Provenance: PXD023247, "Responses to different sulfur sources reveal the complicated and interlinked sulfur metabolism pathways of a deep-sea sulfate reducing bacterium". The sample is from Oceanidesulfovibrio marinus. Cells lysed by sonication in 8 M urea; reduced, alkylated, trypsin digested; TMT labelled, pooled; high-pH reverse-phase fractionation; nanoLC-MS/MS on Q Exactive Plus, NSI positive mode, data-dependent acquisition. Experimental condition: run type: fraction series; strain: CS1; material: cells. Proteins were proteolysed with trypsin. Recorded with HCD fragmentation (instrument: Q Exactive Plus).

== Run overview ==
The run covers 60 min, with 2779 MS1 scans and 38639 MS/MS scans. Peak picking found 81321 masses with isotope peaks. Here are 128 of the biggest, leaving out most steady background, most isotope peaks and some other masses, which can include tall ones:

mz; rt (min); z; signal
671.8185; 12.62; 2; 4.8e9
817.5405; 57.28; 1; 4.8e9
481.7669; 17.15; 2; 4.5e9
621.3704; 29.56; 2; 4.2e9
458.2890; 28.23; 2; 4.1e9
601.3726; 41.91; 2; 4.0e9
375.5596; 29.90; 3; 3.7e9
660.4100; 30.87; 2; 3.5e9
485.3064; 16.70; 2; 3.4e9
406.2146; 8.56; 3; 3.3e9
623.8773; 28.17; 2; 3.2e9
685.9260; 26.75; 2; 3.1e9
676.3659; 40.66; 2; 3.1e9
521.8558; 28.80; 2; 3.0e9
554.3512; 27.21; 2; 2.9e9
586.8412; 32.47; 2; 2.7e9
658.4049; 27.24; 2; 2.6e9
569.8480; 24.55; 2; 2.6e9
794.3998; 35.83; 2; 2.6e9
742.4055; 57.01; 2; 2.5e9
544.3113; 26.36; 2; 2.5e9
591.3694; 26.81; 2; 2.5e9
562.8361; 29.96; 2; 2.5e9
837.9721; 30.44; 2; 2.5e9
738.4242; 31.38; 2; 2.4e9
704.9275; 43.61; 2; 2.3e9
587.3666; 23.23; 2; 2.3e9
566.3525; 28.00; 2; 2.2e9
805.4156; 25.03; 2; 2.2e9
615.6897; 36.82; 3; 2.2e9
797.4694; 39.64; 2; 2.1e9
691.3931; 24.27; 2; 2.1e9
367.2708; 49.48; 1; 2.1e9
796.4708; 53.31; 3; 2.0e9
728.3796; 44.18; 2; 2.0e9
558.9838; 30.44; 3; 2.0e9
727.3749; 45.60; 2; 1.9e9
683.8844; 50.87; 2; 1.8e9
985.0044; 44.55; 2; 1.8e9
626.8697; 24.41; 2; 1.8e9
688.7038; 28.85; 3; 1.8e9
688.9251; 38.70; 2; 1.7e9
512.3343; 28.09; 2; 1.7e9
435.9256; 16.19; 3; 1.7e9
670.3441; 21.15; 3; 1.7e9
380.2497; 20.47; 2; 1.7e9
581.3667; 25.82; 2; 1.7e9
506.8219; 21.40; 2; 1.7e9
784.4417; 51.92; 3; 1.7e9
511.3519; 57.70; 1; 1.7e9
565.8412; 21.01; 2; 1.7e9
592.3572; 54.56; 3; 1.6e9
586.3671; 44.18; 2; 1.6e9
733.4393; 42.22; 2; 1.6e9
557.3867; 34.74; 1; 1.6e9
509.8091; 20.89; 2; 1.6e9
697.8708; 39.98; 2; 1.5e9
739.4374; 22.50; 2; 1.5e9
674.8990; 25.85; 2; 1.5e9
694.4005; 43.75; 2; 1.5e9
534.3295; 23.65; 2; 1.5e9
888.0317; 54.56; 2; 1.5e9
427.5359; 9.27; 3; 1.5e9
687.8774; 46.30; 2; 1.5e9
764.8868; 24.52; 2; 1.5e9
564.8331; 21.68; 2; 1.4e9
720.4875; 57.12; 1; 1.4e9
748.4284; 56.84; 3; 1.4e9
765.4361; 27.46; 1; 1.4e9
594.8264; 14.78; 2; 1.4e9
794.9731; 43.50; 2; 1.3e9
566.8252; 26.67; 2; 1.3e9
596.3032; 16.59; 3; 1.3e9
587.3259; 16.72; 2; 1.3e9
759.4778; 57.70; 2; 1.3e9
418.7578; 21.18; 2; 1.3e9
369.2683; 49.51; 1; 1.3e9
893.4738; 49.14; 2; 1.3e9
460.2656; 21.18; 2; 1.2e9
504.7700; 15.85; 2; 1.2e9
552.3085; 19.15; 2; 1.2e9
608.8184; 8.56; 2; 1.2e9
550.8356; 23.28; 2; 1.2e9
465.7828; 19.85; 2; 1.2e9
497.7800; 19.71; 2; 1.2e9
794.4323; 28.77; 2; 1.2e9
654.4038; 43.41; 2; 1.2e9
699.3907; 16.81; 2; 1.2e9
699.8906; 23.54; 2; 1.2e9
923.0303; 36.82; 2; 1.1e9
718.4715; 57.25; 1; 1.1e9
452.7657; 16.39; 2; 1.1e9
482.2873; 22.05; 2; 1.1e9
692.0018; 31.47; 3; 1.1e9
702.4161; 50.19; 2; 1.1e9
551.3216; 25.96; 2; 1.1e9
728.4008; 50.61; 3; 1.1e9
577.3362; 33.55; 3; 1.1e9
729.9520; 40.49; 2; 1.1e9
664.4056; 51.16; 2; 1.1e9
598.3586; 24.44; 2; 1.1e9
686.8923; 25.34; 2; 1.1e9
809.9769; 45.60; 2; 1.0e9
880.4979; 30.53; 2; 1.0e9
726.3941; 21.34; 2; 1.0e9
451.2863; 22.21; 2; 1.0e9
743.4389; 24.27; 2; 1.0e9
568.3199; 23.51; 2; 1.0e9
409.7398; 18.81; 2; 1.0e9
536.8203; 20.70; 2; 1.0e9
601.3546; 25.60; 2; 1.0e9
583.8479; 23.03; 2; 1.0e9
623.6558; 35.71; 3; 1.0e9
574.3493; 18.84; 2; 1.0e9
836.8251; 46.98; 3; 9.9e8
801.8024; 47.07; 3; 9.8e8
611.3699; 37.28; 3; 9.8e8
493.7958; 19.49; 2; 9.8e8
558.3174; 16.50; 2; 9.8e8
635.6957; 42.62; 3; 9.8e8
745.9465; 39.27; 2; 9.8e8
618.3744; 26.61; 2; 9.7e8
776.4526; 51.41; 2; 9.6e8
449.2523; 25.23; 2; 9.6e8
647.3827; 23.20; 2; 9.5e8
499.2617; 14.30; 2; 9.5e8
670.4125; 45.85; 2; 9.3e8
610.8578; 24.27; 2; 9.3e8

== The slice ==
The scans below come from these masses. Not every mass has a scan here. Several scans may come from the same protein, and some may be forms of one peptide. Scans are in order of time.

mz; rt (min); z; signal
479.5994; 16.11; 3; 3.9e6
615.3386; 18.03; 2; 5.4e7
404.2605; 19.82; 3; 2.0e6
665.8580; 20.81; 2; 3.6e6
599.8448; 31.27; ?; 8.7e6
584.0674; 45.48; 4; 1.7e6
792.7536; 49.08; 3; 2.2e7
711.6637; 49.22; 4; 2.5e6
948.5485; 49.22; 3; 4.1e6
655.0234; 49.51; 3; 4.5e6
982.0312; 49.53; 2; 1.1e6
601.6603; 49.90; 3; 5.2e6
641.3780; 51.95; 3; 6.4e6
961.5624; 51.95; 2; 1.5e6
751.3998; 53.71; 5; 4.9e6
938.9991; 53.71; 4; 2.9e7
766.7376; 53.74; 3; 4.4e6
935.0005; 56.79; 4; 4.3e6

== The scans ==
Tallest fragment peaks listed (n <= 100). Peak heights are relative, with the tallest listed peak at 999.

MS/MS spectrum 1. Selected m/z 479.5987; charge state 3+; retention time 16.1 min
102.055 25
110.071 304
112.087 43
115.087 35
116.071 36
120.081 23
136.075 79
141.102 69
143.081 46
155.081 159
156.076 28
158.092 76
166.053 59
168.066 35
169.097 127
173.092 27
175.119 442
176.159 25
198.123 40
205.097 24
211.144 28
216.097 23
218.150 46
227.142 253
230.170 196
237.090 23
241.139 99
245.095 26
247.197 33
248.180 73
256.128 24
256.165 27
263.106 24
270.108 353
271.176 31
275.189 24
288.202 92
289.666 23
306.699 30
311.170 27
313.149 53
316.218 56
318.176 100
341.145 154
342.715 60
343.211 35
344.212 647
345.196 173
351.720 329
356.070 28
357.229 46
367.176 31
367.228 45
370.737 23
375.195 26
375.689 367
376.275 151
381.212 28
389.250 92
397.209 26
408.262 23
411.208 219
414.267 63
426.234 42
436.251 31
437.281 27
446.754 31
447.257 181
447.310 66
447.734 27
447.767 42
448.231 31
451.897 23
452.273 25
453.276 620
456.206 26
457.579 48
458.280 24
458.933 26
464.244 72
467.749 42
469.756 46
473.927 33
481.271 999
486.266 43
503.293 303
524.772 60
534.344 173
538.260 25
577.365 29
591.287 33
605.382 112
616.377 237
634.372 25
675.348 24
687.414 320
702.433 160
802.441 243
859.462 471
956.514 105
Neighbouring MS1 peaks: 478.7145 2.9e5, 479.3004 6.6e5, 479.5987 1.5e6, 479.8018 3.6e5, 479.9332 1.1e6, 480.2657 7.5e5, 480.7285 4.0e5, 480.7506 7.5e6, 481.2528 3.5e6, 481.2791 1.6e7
Marked peaks: 175.12 y1; 375.69 y6^2+; 687.41 b4; 503.29 b2; 616.38 b3; 411.21 y7^2+; 230.17 tag ion; 158.09 y1-NH3; 112.09 imm(R-NH3); 467.75 y8^2+; 473.93 p-NH3^3+; 367.18 y6-NH3^2+; 102.06 imm(E); 120.08 imm(F)
Putative peptide: [TMT6plex]-LC[Carbamidomethyl]LAVEEFAR [0.30]

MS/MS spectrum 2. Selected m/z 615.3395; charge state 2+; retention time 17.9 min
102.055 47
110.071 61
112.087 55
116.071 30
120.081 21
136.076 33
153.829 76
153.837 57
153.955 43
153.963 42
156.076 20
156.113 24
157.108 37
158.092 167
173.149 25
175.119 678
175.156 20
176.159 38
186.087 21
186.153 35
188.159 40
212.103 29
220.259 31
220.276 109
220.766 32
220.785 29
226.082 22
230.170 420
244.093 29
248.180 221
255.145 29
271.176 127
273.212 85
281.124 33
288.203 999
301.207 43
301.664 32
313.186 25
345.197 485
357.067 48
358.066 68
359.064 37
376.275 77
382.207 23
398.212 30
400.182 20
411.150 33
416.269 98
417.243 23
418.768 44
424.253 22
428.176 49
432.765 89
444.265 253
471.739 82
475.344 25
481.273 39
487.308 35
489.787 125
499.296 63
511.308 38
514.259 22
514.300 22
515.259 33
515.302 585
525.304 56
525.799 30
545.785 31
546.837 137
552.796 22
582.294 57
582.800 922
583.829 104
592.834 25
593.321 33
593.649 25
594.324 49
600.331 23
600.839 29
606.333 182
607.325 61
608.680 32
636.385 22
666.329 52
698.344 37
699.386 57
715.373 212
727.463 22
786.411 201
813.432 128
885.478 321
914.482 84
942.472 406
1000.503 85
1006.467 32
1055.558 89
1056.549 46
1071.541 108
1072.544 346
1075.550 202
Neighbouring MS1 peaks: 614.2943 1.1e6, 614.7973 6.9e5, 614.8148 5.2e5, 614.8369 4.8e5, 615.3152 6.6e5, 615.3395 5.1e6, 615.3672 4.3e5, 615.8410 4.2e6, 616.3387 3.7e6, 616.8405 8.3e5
Marked peaks: 288.20 y2; 175.12 y1; 515.30 b3; 345.20 b1; 230.17 tag ion; 942.47 b7; 885.48 y8; 444.27 b2; 715.37 y6; 786.41 y7; 606.33 p-H2O^2+; 158.09 y1-NH3; 813.43 b6; 271.18 y2-NH3; 416.27 a2; 1055.56 b8; 914.48 a7; 699.39 b5; 112.09 imm(R-NH3); 428.18 internal-PSNE; 102.06 imm(E); 157.11 y1-H2O; 698.34 y6-NH3; 487.31 a3; 244.09 internal-NE; 417.24 y3; 514.26 y4-NH3; 226.08 internal-NE-H2O
Putative peptide: [TMT6plex]-DVAPSNELR [0.99]

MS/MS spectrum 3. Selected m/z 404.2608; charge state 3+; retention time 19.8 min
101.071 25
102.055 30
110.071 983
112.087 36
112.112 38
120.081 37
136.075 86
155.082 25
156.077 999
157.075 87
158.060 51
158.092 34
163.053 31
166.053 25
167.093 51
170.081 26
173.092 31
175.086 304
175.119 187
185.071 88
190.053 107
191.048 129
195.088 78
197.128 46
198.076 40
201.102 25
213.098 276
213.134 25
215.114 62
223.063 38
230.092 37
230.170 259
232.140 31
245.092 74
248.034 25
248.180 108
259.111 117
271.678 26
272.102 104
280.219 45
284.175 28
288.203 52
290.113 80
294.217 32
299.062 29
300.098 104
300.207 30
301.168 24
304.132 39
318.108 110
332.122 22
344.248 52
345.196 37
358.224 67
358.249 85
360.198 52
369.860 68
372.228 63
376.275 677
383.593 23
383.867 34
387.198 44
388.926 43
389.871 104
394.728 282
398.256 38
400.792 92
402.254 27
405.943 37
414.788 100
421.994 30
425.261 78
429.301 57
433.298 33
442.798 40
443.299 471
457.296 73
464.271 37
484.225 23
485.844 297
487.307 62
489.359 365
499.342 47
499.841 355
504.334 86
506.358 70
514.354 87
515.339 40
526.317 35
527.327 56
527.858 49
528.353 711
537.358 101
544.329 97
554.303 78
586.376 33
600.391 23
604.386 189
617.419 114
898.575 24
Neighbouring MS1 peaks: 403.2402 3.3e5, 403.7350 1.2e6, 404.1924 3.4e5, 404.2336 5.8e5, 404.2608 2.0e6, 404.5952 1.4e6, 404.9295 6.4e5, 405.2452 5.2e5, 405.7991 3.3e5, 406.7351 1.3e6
Marked peaks: 156.08 y1; 110.07 imm(H); 528.35 b6^2+; 443.30 b4^2+; 499.84 b5^2+; 213.10 y2; 230.17 tag ion; 414.79 b3^2+; 358.25 b2^2+; 195.09 y2-H2O; 398.26 p-H2O^3+; 294.22 b1^2+; 101.07 imm(Q)
Putative peptide: [TMT6plex]-K[TMT6plex]QLGLGH [0.95]

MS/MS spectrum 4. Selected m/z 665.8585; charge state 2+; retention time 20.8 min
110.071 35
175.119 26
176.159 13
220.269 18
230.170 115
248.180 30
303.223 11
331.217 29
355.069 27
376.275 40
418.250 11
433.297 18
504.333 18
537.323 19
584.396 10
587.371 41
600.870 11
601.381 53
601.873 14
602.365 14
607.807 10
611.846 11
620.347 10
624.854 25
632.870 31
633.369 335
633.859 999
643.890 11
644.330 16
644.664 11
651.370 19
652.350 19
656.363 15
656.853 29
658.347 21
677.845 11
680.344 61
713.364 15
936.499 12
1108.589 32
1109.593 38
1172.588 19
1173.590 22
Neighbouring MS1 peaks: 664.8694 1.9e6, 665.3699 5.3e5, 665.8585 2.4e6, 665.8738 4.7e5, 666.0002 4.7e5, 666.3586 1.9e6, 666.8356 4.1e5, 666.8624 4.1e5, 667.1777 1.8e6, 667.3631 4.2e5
Marked peaks: 633.86 p-CH4SO^2+; 230.17 tag ion; 680.34 b4; 587.37 y4-CH4SO; 376.28 y1; 656.85 p-H2O^2+; 331.22 b1; 652.35 a4; 537.32 a3; 651.37 y4; 433.30 y2; 504.33 y3; 936.50 y7-CH4SO; 303.22 a1; 418.25 b2
Putative peptide: [TMT6plex]-TSFDM[Oxidation]AGK[TMT6plex] [0.90]

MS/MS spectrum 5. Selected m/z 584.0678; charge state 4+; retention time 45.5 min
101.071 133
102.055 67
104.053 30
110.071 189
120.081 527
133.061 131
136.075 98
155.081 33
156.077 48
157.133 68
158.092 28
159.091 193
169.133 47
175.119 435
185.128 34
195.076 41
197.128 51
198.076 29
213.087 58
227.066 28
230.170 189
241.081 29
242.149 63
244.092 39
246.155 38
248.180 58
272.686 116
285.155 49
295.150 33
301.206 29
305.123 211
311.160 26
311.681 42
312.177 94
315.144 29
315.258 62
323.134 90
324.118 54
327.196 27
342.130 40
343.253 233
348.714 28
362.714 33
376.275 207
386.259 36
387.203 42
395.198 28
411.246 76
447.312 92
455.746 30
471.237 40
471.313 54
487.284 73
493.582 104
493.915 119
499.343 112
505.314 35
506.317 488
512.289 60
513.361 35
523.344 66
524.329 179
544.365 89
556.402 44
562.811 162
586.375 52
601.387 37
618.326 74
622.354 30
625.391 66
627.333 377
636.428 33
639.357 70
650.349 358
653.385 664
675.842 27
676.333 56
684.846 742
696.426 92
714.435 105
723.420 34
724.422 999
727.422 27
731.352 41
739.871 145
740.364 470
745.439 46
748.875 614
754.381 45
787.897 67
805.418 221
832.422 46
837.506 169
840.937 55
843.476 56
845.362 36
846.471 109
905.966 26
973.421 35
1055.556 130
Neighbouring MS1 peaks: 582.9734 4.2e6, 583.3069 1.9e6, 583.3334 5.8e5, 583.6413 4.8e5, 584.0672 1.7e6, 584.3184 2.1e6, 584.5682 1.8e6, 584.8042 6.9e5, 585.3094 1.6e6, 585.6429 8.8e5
Marked peaks: 724.42 b4; 684.85 y11^2+; 653.39 b3; 748.88 y12^2+; 120.08 imm(F); 506.32 b2; 740.36 y12-NH3^2+; 175.12 y1; 627.33 y10^2+; 343.25 b1; 805.42 y13^2+; 110.07 imm(H); 230.17 tag ion; 524.33 y4; 837.51 b5; 562.81 y9^2+; 739.87 y12-H2O^2+; 101.07 imm(Q); 136.08 imm(Y); 312.18 y2; 696.43 a4; 411.25 y3; 618.33 y10-H2O^2+; 639.36 y5; 157.13 internal-AL-CO; 102.06 imm(E); 625.39 a3; 242.15 internal-LQ; 315.26 a1; 512.29 y8^2+; 676.33 y11-NH3^2+; 840.94 y14^2+; 832.42 y14-NH3^2+; 754.38 y6; 244.09 internal-QD; 185.13 internal-AL; 295.15 y2-NH3; 455.75 y7^2+; 158.09 y1-NH3; 675.84 y11-H2O^2+
Putative peptide: [TMT6plex]-IYFALQDETLRDDLVHR [0.99]

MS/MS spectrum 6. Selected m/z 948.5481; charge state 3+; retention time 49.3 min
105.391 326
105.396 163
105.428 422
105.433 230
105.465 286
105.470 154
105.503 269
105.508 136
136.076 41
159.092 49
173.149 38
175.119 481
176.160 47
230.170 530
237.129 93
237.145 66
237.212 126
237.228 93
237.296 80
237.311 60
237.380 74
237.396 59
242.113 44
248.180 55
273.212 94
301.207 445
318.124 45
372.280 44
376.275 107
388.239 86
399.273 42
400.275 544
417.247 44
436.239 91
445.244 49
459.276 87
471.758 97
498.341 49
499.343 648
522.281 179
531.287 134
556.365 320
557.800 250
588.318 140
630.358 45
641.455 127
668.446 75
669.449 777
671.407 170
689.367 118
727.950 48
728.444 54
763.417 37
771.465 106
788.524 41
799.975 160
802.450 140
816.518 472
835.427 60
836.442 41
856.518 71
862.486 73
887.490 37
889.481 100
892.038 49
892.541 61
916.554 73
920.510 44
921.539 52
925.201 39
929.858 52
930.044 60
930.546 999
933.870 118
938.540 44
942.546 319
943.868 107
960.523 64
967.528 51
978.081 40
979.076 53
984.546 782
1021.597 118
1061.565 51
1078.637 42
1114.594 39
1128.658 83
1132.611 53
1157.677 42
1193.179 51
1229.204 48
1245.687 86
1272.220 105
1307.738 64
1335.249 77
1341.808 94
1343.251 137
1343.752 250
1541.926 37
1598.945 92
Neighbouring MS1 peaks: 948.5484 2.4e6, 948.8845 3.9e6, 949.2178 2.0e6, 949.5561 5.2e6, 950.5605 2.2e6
Marked peaks: 930.55 b15^2+; 984.55 y9; 230.17 tag ion; 175.12 y1; 301.21 b1; 671.41 y10^2+; 799.98 y13^2+; 588.32 b4; 802.45 b6; 531.29 y4; 689.37 b5; 1021.60 y18^2+; 771.47 y12^2+; 1272.22 y23^2+; 889.48 b7; 1341.81 y10; 273.21 a1; 1598.95 y13; 459.28 b3; 388.24 b2; 1245.69 b11; 1128.66 y20^2+; 1335.25 b23^2+; 856.52 y14^2+; 960.52 b8; 892.54 y15^2+ iso1; 1132.61 b10; 979.08 b16^2+; 921.54 b15-H2O^2+; 1193.18 y21^2+; 1061.57 b9; 967.53 y9-NH3; 892.04 y15^2+; 727.95 y11^2+; 630.36 y5; 417.25 y3; 242.11 internal-PGS; 978.08 y17^2+; 1114.59 b10-H2O; 1541.93 y12; 887.49 y8
Putative peptide: [TMT6plex]-ASAETLSATALGSLK[TMT6plex]PGSIVNLER [0.99]

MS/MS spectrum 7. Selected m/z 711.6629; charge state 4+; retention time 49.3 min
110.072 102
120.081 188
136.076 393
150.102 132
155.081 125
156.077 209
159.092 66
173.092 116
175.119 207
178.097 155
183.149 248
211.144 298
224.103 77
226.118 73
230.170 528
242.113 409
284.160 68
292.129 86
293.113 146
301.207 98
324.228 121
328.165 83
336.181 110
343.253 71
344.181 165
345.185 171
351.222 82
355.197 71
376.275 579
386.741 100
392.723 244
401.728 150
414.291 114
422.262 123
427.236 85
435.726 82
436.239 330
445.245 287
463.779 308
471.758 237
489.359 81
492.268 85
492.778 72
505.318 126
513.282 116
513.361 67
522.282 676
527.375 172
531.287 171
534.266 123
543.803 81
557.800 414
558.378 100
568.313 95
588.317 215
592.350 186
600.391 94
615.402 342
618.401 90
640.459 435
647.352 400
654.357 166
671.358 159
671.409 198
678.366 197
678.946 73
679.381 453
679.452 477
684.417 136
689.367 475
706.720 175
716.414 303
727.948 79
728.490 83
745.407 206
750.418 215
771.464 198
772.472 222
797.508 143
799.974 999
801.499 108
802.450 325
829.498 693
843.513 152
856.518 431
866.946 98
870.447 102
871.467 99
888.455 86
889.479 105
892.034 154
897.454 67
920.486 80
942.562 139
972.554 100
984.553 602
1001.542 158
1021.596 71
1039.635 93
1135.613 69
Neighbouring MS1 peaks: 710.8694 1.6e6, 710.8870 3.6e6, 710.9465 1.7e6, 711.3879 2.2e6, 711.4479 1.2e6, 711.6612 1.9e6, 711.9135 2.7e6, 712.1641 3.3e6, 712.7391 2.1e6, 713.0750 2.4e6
Same neutral mass as scan 6, at another charge and at about the same time. Shared peaks include that scan's y9, y10^2+, y11^2+, y12^2+, y13^2+, y14^2+, y15^2+ and y18^2+.
Marked peaks: 799.97 y13^2+; 984.55 y9; 230.17 tag ion; 689.37 b5; 856.52 y14^2+; 242.11 internal-PGS; 615.40 internal-GSLK[TMT6plex]; 802.45 b6; 588.32 b4; 175.12 y1; 671.41 y10^2+; 771.46 y12^2+; 531.29 y4; 344.18 internal-ETL; 671.36 b5-H2O; 892.03 y15^2+; 942.56 y16^2+; 513.28 y4-H2O; 889.48 b7; 558.38 internal-SLK[TMT6plex]; 871.47 b7-H2O; 301.21 b1; 727.95 y11^2+; 224.10 internal-PGS-H2O; 492.78 y9^2+; 355.20 internal-PGSI; 1021.60 y18^2+
Putative peptide: [TMT6plex]-ASAETLSATALGSLK[TMT6plex]PGSIVNLER [0.99]

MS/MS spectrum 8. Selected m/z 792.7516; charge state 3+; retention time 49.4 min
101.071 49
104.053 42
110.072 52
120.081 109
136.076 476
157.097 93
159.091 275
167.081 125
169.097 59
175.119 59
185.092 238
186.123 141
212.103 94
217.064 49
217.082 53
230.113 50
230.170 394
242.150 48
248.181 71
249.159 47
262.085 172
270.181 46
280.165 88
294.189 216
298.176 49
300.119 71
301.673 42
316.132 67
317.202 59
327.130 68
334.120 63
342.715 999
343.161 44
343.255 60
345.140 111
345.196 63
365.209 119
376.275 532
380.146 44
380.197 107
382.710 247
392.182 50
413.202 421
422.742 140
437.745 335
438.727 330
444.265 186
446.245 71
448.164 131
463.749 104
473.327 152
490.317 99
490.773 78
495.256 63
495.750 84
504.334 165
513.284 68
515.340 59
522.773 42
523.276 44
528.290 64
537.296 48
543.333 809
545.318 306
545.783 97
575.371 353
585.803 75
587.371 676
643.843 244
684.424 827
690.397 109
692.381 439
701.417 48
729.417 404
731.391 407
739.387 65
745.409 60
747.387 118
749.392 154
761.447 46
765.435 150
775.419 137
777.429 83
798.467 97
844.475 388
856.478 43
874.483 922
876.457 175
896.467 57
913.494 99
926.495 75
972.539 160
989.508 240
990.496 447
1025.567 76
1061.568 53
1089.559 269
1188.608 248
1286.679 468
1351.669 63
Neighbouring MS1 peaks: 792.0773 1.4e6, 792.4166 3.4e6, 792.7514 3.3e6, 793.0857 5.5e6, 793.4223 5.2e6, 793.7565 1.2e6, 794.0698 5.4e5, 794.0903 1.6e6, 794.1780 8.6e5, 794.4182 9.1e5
Marked peaks: none made
Putative peptide: no confident match

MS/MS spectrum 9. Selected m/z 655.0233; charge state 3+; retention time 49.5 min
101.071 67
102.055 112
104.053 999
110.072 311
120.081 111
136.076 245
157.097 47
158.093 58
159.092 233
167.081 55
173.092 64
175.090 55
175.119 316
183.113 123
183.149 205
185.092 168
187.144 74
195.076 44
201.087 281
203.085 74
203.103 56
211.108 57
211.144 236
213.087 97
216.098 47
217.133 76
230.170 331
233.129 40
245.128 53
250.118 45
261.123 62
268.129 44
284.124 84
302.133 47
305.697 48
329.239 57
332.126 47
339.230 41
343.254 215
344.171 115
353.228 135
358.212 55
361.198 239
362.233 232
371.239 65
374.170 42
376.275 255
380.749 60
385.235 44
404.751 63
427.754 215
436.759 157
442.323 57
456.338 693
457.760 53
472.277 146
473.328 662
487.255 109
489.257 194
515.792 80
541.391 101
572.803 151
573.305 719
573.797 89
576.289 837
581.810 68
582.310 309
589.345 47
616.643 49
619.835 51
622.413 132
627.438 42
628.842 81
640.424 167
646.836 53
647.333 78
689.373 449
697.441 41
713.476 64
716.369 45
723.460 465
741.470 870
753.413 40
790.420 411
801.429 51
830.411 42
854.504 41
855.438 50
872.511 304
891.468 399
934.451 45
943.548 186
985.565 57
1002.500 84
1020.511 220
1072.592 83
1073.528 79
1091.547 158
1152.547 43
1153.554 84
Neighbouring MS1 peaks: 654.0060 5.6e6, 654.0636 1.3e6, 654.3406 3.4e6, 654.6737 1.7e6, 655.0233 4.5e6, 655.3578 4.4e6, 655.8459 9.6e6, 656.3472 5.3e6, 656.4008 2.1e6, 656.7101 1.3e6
Marked peaks: 104.05 imm(M); 741.47 b5; 576.29 y4; 456.34 b2; 723.46 b5-H2O; 689.37 y5; 790.42 y6; 891.47 y7; 230.17 tag ion; 175.12 y1; 872.51 b6; 201.09 internal-AE; 361.20 y2; 211.14 internal-IP; 159.09 imm(W); 1020.51 y8; 343.25 b1; 183.15 internal-IP-CO; 489.26 y3; 943.55 b7; 185.09 internal-PS; 640.42 b4; 1091.55 y9; 622.41 b4-H2O; 344.17 y2-NH3; 102.06 imm(E); 1002.50 y8-H2O; 284.12 internal-AET-H2O; 1072.59 b8; 1073.53 y9-H2O; 203.09 internal-MA; 101.07 imm(Q); 713.48 a5; 173.09 internal-AE-CO; 158.09 y1-NH3; 203.10 internal-TT; 175.09 internal-MA-CO; 167.08 internal-PS-H2O; 157.10 internal-PS-CO; 302.13 internal-AET; 216.10 internal-SQ; 332.13 internal-MAE; 854.50 b6-H2O
Putative peptide: [TMT6plex]-IIPSTMAETTISQWR [0.99]

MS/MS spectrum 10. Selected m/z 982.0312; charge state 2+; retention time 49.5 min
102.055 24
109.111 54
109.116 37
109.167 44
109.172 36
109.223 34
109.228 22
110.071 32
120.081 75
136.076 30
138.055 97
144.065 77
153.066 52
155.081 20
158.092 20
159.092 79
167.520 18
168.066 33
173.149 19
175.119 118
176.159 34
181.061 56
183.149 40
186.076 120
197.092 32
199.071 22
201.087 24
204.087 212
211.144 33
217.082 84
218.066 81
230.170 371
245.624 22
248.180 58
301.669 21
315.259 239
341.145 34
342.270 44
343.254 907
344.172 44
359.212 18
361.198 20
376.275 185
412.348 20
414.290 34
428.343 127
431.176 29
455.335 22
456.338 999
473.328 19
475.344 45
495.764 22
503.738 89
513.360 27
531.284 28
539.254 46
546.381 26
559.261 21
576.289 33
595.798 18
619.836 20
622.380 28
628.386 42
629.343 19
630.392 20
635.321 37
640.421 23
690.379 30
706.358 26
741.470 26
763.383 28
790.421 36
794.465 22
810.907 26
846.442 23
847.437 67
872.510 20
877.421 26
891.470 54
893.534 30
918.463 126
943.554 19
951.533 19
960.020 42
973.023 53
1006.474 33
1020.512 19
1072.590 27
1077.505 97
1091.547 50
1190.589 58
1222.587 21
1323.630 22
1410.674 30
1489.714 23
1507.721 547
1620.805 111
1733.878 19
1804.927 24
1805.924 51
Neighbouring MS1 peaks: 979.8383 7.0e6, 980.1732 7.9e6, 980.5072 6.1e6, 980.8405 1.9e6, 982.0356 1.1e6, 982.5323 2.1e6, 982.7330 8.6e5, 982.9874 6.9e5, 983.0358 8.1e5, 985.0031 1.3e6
The same neutral mass as scan 9, at another charge and at about the same time. The peaks in common include scan 9's b8, y1, y2, y4, y6, y7, y8 and y9.
Marked peaks: 456.34 b2; 343.25 b1; 1507.72 y13; 230.17 tag ion; 315.26 a1; 428.34 a2; 175.12 y1; 1620.81 y14; 159.09 imm(W); 891.47 y7; 973.02 p-H2O^2+; 1091.55 y9; 344.17 y2-NH3; 183.15 internal-IP-CO; 790.42 y6; 211.14 internal-IP; 576.29 y4; 1410.67 y12; 1072.59 b8; 810.91 y14^2+; 741.47 b5; 102.06 imm(E); 201.09 internal-AE; 640.42 b4; 1489.71 y13-H2O; 1323.63 y11; 559.26 y4-NH3; 1222.59 y10; 361.20 y2; 872.51 b6; 158.09 y1-NH3; 943.55 b7; 1020.51 y8
Putative peptide: [TMT6plex]-IIPSTMAETTISQWR [0.99]

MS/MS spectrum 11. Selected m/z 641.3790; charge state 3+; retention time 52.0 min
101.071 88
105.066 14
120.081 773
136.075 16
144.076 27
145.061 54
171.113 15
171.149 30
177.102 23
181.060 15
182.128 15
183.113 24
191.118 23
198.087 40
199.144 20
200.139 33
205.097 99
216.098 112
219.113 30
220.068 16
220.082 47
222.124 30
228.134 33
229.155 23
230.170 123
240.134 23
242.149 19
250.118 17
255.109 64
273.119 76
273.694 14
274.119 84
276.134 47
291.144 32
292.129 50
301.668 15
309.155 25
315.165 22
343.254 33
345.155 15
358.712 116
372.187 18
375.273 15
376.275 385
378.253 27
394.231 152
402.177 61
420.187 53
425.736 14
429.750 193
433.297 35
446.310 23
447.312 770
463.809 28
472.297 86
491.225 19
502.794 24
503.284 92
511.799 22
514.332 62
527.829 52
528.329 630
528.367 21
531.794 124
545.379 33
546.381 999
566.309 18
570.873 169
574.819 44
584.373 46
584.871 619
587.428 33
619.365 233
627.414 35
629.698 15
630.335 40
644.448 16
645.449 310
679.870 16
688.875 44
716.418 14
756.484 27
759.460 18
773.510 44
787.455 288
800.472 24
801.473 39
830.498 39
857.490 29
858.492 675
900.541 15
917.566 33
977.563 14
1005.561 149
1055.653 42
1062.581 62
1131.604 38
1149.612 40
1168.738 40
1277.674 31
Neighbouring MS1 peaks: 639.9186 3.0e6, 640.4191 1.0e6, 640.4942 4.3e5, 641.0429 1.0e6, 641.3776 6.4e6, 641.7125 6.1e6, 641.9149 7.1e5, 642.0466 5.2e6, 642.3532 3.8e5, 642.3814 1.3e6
Marked peaks: 546.38 y3; 120.08 imm(F); 447.31 y2; 858.49 b6; 376.28 y1; 645.45 y4; 787.46 b5; 619.37 b3; 1005.56 b7; 230.17 tag ion; 216.10 internal-SQ; 205.10 internal-FG; 101.07 imm(Q); 472.30 b2; 274.12 internal-FGS-H2O; 273.12 internal-GSQ; 255.11 internal-GSQ-H2O; 1062.58 b8; 145.06 internal-GS; 420.19 internal-FGSQ; 292.13 internal-FGS; 276.13 internal-AFG; 773.51 y5; 1149.61 b9; 198.09 internal-SQ-H2O; 830.50 a6; 1131.60 b9-H2O; 200.14 internal-QV-CO; 917.57 y7; 228.13 internal-QV; 343.25 b1; 1277.67 b10; 219.11 internal-AF; 171.15 internal-VV-CO; 756.48 y5-NH3; 191.12 internal-AF-CO; 240.13 internal-PAA; 177.10 internal-FG-CO; 315.17 internal-SQV; 528.37 y3-H2O; 199.14 internal-VV; 372.19 internal-GSQV; 759.46 a5; 900.54 y7-NH3; 171.11 internal-VA; 273.69 y3^2+; 716.42 b4; 977.56 a7
Putative peptide: [TMT6plex]-LEFPAAFGSQVVAK[TMT6plex] [0.99]

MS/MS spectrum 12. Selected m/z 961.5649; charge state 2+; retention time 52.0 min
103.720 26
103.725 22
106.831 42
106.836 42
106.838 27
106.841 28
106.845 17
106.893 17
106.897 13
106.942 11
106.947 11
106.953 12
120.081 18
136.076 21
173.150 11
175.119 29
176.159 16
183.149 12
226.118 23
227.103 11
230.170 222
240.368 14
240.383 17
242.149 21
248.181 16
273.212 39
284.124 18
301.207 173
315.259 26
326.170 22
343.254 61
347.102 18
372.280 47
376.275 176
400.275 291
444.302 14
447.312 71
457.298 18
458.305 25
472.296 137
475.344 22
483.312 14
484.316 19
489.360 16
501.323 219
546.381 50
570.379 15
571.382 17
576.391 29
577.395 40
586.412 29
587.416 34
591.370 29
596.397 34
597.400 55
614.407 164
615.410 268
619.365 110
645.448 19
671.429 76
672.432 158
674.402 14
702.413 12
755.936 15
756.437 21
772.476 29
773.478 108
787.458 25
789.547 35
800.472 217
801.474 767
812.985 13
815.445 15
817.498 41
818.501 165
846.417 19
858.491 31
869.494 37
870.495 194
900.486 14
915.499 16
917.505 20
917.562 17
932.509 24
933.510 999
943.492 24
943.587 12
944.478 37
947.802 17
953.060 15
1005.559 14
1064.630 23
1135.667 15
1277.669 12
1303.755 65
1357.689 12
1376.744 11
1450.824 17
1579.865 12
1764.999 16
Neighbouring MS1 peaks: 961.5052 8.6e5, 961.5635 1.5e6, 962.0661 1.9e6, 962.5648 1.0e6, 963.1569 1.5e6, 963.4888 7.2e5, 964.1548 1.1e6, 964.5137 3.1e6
Same neutral mass as scan 11, at another charge and at about the same time. Shared peaks include that scan's b6, b7, b10, y1, y2, y3, y4 and y7.
Marked peaks: 230.17 tag ion; 376.28 y1; 472.30 b2; 619.37 b3; 447.31 y2; 1303.76 y11; 343.25 b1; 546.38 y3; 858.49 b6; 591.37 a3; 315.26 a1; 787.46 b5; 1064.63 y8; 645.45 y4; 120.08 imm(F); 1450.82 y12; 917.56 y7; 1135.67 y9; 1005.56 b7; 444.30 a2; 1277.67 b10; 1579.87 y13; 1376.74 b11
Putative peptide: [TMT6plex]-LEFPAAFGSQVVAK[TMT6plex] [0.99]

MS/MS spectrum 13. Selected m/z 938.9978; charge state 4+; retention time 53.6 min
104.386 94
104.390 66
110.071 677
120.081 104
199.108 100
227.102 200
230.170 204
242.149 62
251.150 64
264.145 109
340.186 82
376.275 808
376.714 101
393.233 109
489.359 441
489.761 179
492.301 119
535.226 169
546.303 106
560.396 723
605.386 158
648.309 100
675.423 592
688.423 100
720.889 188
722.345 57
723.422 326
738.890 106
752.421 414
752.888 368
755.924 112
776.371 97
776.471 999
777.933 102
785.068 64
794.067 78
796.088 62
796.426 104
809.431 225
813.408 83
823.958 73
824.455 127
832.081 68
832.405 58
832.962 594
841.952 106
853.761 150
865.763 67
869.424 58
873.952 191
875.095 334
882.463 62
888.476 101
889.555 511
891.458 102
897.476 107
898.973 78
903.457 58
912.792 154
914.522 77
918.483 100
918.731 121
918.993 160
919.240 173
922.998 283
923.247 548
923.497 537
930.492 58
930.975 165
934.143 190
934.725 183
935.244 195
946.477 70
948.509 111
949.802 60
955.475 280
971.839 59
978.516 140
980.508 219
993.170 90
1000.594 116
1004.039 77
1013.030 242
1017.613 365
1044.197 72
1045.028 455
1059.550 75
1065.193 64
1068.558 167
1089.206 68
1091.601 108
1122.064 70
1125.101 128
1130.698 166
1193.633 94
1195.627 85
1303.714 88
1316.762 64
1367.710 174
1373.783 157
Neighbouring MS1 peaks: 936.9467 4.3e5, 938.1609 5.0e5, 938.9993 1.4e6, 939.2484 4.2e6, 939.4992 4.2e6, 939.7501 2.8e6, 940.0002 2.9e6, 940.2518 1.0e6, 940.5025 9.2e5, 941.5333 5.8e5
Marked peaks: 776.47 y5; 376.28 y1; 560.40 y3; 110.07 imm(H); 832.96 y14^2+; 675.42 y4; 923.25 p-CH4SO^4+ iso1; 923.50 p-CH4SO^4+ iso2; 889.56 y6; 1045.03 b15^2+; 489.36 y2; 752.42 b4; 752.89 b10^2+; 1017.61 y7; 875.10 b21^3+; 923.00 p-CH4SO^4+; 955.48 b23^3+; 809.43 b11^2+; 980.51 b14^2+; 230.17 tag ion; 227.10 internal-PE; 873.95 b12^2+; 1367.71 b9; 535.23 internal-PGHGGE; 1068.56 y18^2+; 1130.70 y8; 930.98 b13^2+; 605.39 b3; 1373.78 y11; 912.79 b22^3+; 978.52 b6; 1125.10 y19^2+; 824.46 y14-NH3^2+; 492.30 b2; 1000.59 y7-NH3; 755.92 y12^2+; 393.23 b1; 1091.60 b7; 897.48 y15^2+; 796.43 y20^3+ iso1; 120.08 imm(F); 888.48 y15-H2O^2+; 199.11 internal-PE-CO; 688.42 b4-CH4SO; 1193.63 y20^2+; 993.17 b24^3+; 1303.71 b9-CH4SO; 340.19 internal-PEI; 794.07 b18^3+; 914.52 b6-CH4SO; 1004.04 y17^2+; 1059.55 y18-H2O^2+; 823.96 y14-H2O^2+; 1122.06 b17^2+; 832.08 b20^3+; 1065.19 b26^3+; 251.15 internal-HL; 1316.76 y10; 796.09 y20^3+; 242.15 internal-IQ
Putative peptide: [TMT6plex]-YVLM[Oxidation]PEIFEHLENVEPGHGGEIQLTDALK[TMT6plex] [0.99]

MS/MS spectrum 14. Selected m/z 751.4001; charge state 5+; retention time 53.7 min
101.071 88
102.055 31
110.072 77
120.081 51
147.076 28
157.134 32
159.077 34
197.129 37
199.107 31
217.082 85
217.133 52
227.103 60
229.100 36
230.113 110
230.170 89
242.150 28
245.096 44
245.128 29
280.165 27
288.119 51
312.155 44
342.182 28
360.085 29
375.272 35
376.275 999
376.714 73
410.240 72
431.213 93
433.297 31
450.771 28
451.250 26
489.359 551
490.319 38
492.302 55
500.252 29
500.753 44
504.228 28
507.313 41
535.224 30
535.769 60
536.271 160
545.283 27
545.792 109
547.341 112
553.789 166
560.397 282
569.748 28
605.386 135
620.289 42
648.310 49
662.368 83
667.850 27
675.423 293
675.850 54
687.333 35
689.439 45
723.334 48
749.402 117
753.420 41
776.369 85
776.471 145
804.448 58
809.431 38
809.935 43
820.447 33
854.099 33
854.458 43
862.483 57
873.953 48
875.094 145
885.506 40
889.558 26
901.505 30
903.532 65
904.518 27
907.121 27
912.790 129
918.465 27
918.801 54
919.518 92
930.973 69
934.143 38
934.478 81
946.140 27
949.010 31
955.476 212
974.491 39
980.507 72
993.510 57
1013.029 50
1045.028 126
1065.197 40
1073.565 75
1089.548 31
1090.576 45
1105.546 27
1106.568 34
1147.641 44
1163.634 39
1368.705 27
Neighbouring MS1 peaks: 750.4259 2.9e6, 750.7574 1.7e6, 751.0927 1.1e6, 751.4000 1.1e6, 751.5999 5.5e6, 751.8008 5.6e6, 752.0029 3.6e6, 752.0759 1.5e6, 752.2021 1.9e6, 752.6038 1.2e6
Same neutral mass as scan 13, at another charge and at about the same time. Shared peaks include that scan's b23^3+, b26^3+, y1, y2, y3, y4, y5 and y6.
Marked peaks: 376.28 y1; 489.36 y2; 675.42 y4; 560.40 y3; 955.48 b23^3+; 875.09 b21^3+; 776.47 y5; 605.39 b3; 912.79 b22^3+; 1045.03 b15^2+; 230.17 tag ion; 101.07 imm(Q); 217.08 internal-TD; 110.07 imm(H); 980.51 b14^2+; 930.97 b13^2+; 227.10 internal-PE; 492.30 b2; 120.08 imm(F); 288.12 internal-TDA; 873.95 b12^2+; 245.10 internal-M[Oxidation]P; 809.94 b11^2+ iso1; 1065.20 b26^3+; 809.43 b11^2+; 199.11 internal-PE-CO; 102.06 imm(E); 535.22 internal-PGHGGE; 242.15 internal-IQ; 889.56 y6
Putative peptide: [TMT6plex]-YVLM[Oxidation]PEIFEHLENVEPGHGGEIQLTDALK[TMT6plex] [0.99]
Probably mixed in: [TMT6plex]-MITAGTVPFPM[Oxidation]LSDGGGK[TMT6plex], charge 3, m/z 751.74; its peaks: 433.30 y2; 490.32 y3; 547.34 y4; 662.37 y5; 749.40 y6; 804.45 b6; 862.48 y7; 1106.57 y9; 1147.64 b9

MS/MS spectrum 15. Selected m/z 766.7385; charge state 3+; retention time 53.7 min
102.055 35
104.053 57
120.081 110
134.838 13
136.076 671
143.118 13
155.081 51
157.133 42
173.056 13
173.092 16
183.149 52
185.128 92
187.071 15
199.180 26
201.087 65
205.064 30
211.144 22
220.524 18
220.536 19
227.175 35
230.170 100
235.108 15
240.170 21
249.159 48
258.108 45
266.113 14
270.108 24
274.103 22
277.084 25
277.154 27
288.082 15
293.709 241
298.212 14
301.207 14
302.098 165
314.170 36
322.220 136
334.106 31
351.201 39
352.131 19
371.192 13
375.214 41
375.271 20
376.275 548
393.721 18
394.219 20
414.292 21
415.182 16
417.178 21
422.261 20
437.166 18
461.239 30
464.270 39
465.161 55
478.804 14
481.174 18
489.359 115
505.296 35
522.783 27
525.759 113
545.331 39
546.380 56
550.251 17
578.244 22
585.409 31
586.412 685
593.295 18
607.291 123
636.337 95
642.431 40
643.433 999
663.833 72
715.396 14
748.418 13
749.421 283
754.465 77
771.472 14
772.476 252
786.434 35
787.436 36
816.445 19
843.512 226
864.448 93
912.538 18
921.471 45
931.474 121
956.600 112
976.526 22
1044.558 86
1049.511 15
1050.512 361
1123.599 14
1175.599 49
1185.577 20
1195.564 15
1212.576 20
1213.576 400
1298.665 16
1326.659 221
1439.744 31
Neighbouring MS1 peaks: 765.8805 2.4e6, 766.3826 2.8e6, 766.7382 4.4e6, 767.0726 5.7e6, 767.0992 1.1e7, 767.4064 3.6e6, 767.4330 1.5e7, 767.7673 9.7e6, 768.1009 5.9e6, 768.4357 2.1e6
Marked peaks: 643.43 y4; 376.28 y1; 772.48 y5; 322.22 y4^2+; 931.47 b7; 489.36 y2; 120.08 imm(F); 230.17 tag ion; 1044.56 b8; 754.47 y5-H2O; 104.05 imm(M); 546.38 y3; 1175.60 b9; 545.33 b3; 102.06 imm(E); 334.11 internal-GM[Oxidation]E; 976.53 y7; 414.29 b2; 352.13 internal-FGM[Oxidation]; 816.45 b6; 912.54 y7-CH4SO; 481.17 internal-FGM[Oxidation]E; 288.08 internal-GDD; 1123.60 y8; 301.21 b1
Putative peptide: [TMT6plex]-AIMVGDDLMFGM[Oxidation]EPGIK[TMT6plex] [0.99]

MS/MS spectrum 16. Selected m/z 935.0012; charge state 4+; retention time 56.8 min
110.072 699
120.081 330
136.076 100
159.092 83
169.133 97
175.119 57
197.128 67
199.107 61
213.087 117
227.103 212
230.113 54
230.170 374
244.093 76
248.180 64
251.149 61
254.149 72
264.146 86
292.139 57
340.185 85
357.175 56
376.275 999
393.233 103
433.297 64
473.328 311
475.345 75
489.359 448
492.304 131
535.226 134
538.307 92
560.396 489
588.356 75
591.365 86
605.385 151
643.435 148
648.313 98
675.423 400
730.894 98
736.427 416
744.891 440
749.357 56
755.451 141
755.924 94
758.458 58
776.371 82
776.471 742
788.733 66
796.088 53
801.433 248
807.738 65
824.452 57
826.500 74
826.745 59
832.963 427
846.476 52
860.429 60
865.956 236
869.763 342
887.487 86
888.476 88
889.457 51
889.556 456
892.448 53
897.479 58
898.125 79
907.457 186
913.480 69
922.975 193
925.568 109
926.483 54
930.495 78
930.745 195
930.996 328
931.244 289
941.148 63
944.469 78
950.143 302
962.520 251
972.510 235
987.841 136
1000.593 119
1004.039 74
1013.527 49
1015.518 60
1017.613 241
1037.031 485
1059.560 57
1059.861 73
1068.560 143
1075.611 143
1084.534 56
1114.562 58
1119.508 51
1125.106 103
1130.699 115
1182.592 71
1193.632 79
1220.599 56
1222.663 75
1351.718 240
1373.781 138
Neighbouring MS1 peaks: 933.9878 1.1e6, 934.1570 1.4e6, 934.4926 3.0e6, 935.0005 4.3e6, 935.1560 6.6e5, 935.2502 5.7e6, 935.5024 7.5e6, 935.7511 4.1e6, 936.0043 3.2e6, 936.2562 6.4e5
Relative to scan 13, this peptide measures about 15.99 Da lighter. Shared peaks include that scan's y12^2+, y14^2+, y15^2+, y17^2+, y18^2+, y19^2+, y20^2+ and y20^3+. Shifted by that mass, divided by the ion's charge: that scan's b4 to 736.43, b6 to 962.52, b7 to 1075.61, b9 to 1351.72, b10^2+ to 744.89.
Marked peaks: 376.28 y1; 776.47 y5; 110.07 imm(H); 560.40 y3; 1037.03 b15^2+; 889.56 y6; 489.36 y2; 744.89 b10^2+; 832.96 y14^2+; 736.43 b4; 675.42 y4; 230.17 tag ion; 869.76 b21^3+; 120.08 imm(F); 931.00 p-NH3^4+ iso1; 950.14 b23^3+; 931.24 p-NH3^4+ iso2; 962.52 b6; 801.43 b11^2+; 1017.61 y7; 1351.72 b9; 865.96 b12^2+; 972.51 b14^2+; 227.10 internal-PE; 930.75 p-NH3^4+; 922.98 b13^2+; 907.46 b22^3+; 605.39 b3; 1068.56 y18^2+; 1075.61 b7; 1373.78 y11; 987.84 b24^3+; 535.23 internal-PGHGGE; 492.30 b2; 1000.59 y7-NH3; 1130.70 y8; 393.23 b1; 1125.11 y19^2+; 136.08 imm(Y); 755.92 y12^2+; 888.48 y15-H2O^2+; 340.19 internal-PEI; 1193.63 y20^2+; 930.50 p-H2O^4+; 244.09 internal-EN; 1222.66 b8; 1004.04 y17^2+; 1059.86 b26^3+; 1182.59 b18^2+; 788.73 b18^3+; 807.74 b19^3+; 199.11 internal-PE-CO; 251.15 internal-HL; 826.75 b20^3+; 758.46 y5-H2O; 897.48 y15^2+; 292.14 internal-PGH; 824.45 y14-NH3^2+; 1059.56 y18-H2O^2+; 357.18 internal-LEN; 796.09 y20^3+
Putative peptide: [TMT6plex]-YVLMPEIFEHLENVEPGHGGEIQLTDALK[TMT6plex] [0.99]

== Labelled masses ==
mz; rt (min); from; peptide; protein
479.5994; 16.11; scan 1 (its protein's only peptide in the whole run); [TMT6plex]-LC[Carbamidomethyl]LAVEEFAR (only a guess); tilS, if the peptide is right (rests on one peptide)
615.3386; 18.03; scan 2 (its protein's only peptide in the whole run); [TMT6plex]-DVAPSNELR; DUF488 domain-containing protein (A0ABX6NEE9) (rests on one peptide)
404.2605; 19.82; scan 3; [TMT6plex]-K[TMT6plex]QLGLGH; galU
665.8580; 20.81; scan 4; [TMT6plex]-TSFDM[Oxidation]AGK[TMT6plex]; pyrB
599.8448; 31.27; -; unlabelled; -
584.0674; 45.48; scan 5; [TMT6plex]-IYFALQDETLRDDLVHR; galU
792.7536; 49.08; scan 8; unlabelled; -
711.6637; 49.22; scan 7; [TMT6plex]-ASAETLSATALGSLK[TMT6plex]PGSIVNLER; Riboflavin synthase (A0ABX6NF11)
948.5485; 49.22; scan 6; [TMT6plex]-ASAETLSATALGSLK[TMT6plex]PGSIVNLER; Riboflavin synthase (A0ABX6NF11)
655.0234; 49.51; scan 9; [TMT6plex]-IIPSTMAETTISQWR; Riboflavin synthase (A0ABX6NF11)
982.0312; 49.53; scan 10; [TMT6plex]-IIPSTMAETTISQWR; Riboflavin synthase (A0ABX6NF11)
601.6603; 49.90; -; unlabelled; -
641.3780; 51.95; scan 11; [TMT6plex]-LEFPAAFGSQVVAK[TMT6plex]; Riboflavin synthase (A0ABX6NF11)
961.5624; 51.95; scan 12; [TMT6plex]-LEFPAAFGSQVVAK[TMT6plex]; Riboflavin synthase (A0ABX6NF11)
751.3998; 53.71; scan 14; [TMT6plex]-YVLM[Oxidation]PEIFEHLENVEPGHGGEIQLTDALK[TMT6plex]; galU
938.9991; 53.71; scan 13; [TMT6plex]-YVLM[Oxidation]PEIFEHLENVEPGHGGEIQLTDALK[TMT6plex]; galU
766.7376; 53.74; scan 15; [TMT6plex]-AIMVGDDLMFGM[Oxidation]EPGIK[TMT6plex]; galU
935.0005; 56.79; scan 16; [TMT6plex]-YVLMPEIFEHLENVEPGHGGEIQLTDALK[TMT6plex]; galU

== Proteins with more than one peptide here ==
- Scans 3, 5, 13, 14, 15 and 16: 4 peptides of UTP--glucose-1-phosphate uridylyltransferase (galU, A0A6P1ZF85). These scans cover residues 105-111, 126-142, 206-234 and 265-281 of its 289 residues.
- Scans 6, 7, 9, 10, 11 and 12: 3 peptides of Riboflavin synthase (E8L03_06635, A0ABX6NF11). These scans cover residues 68-91, 128-141 and 165-179 of its 228 residues.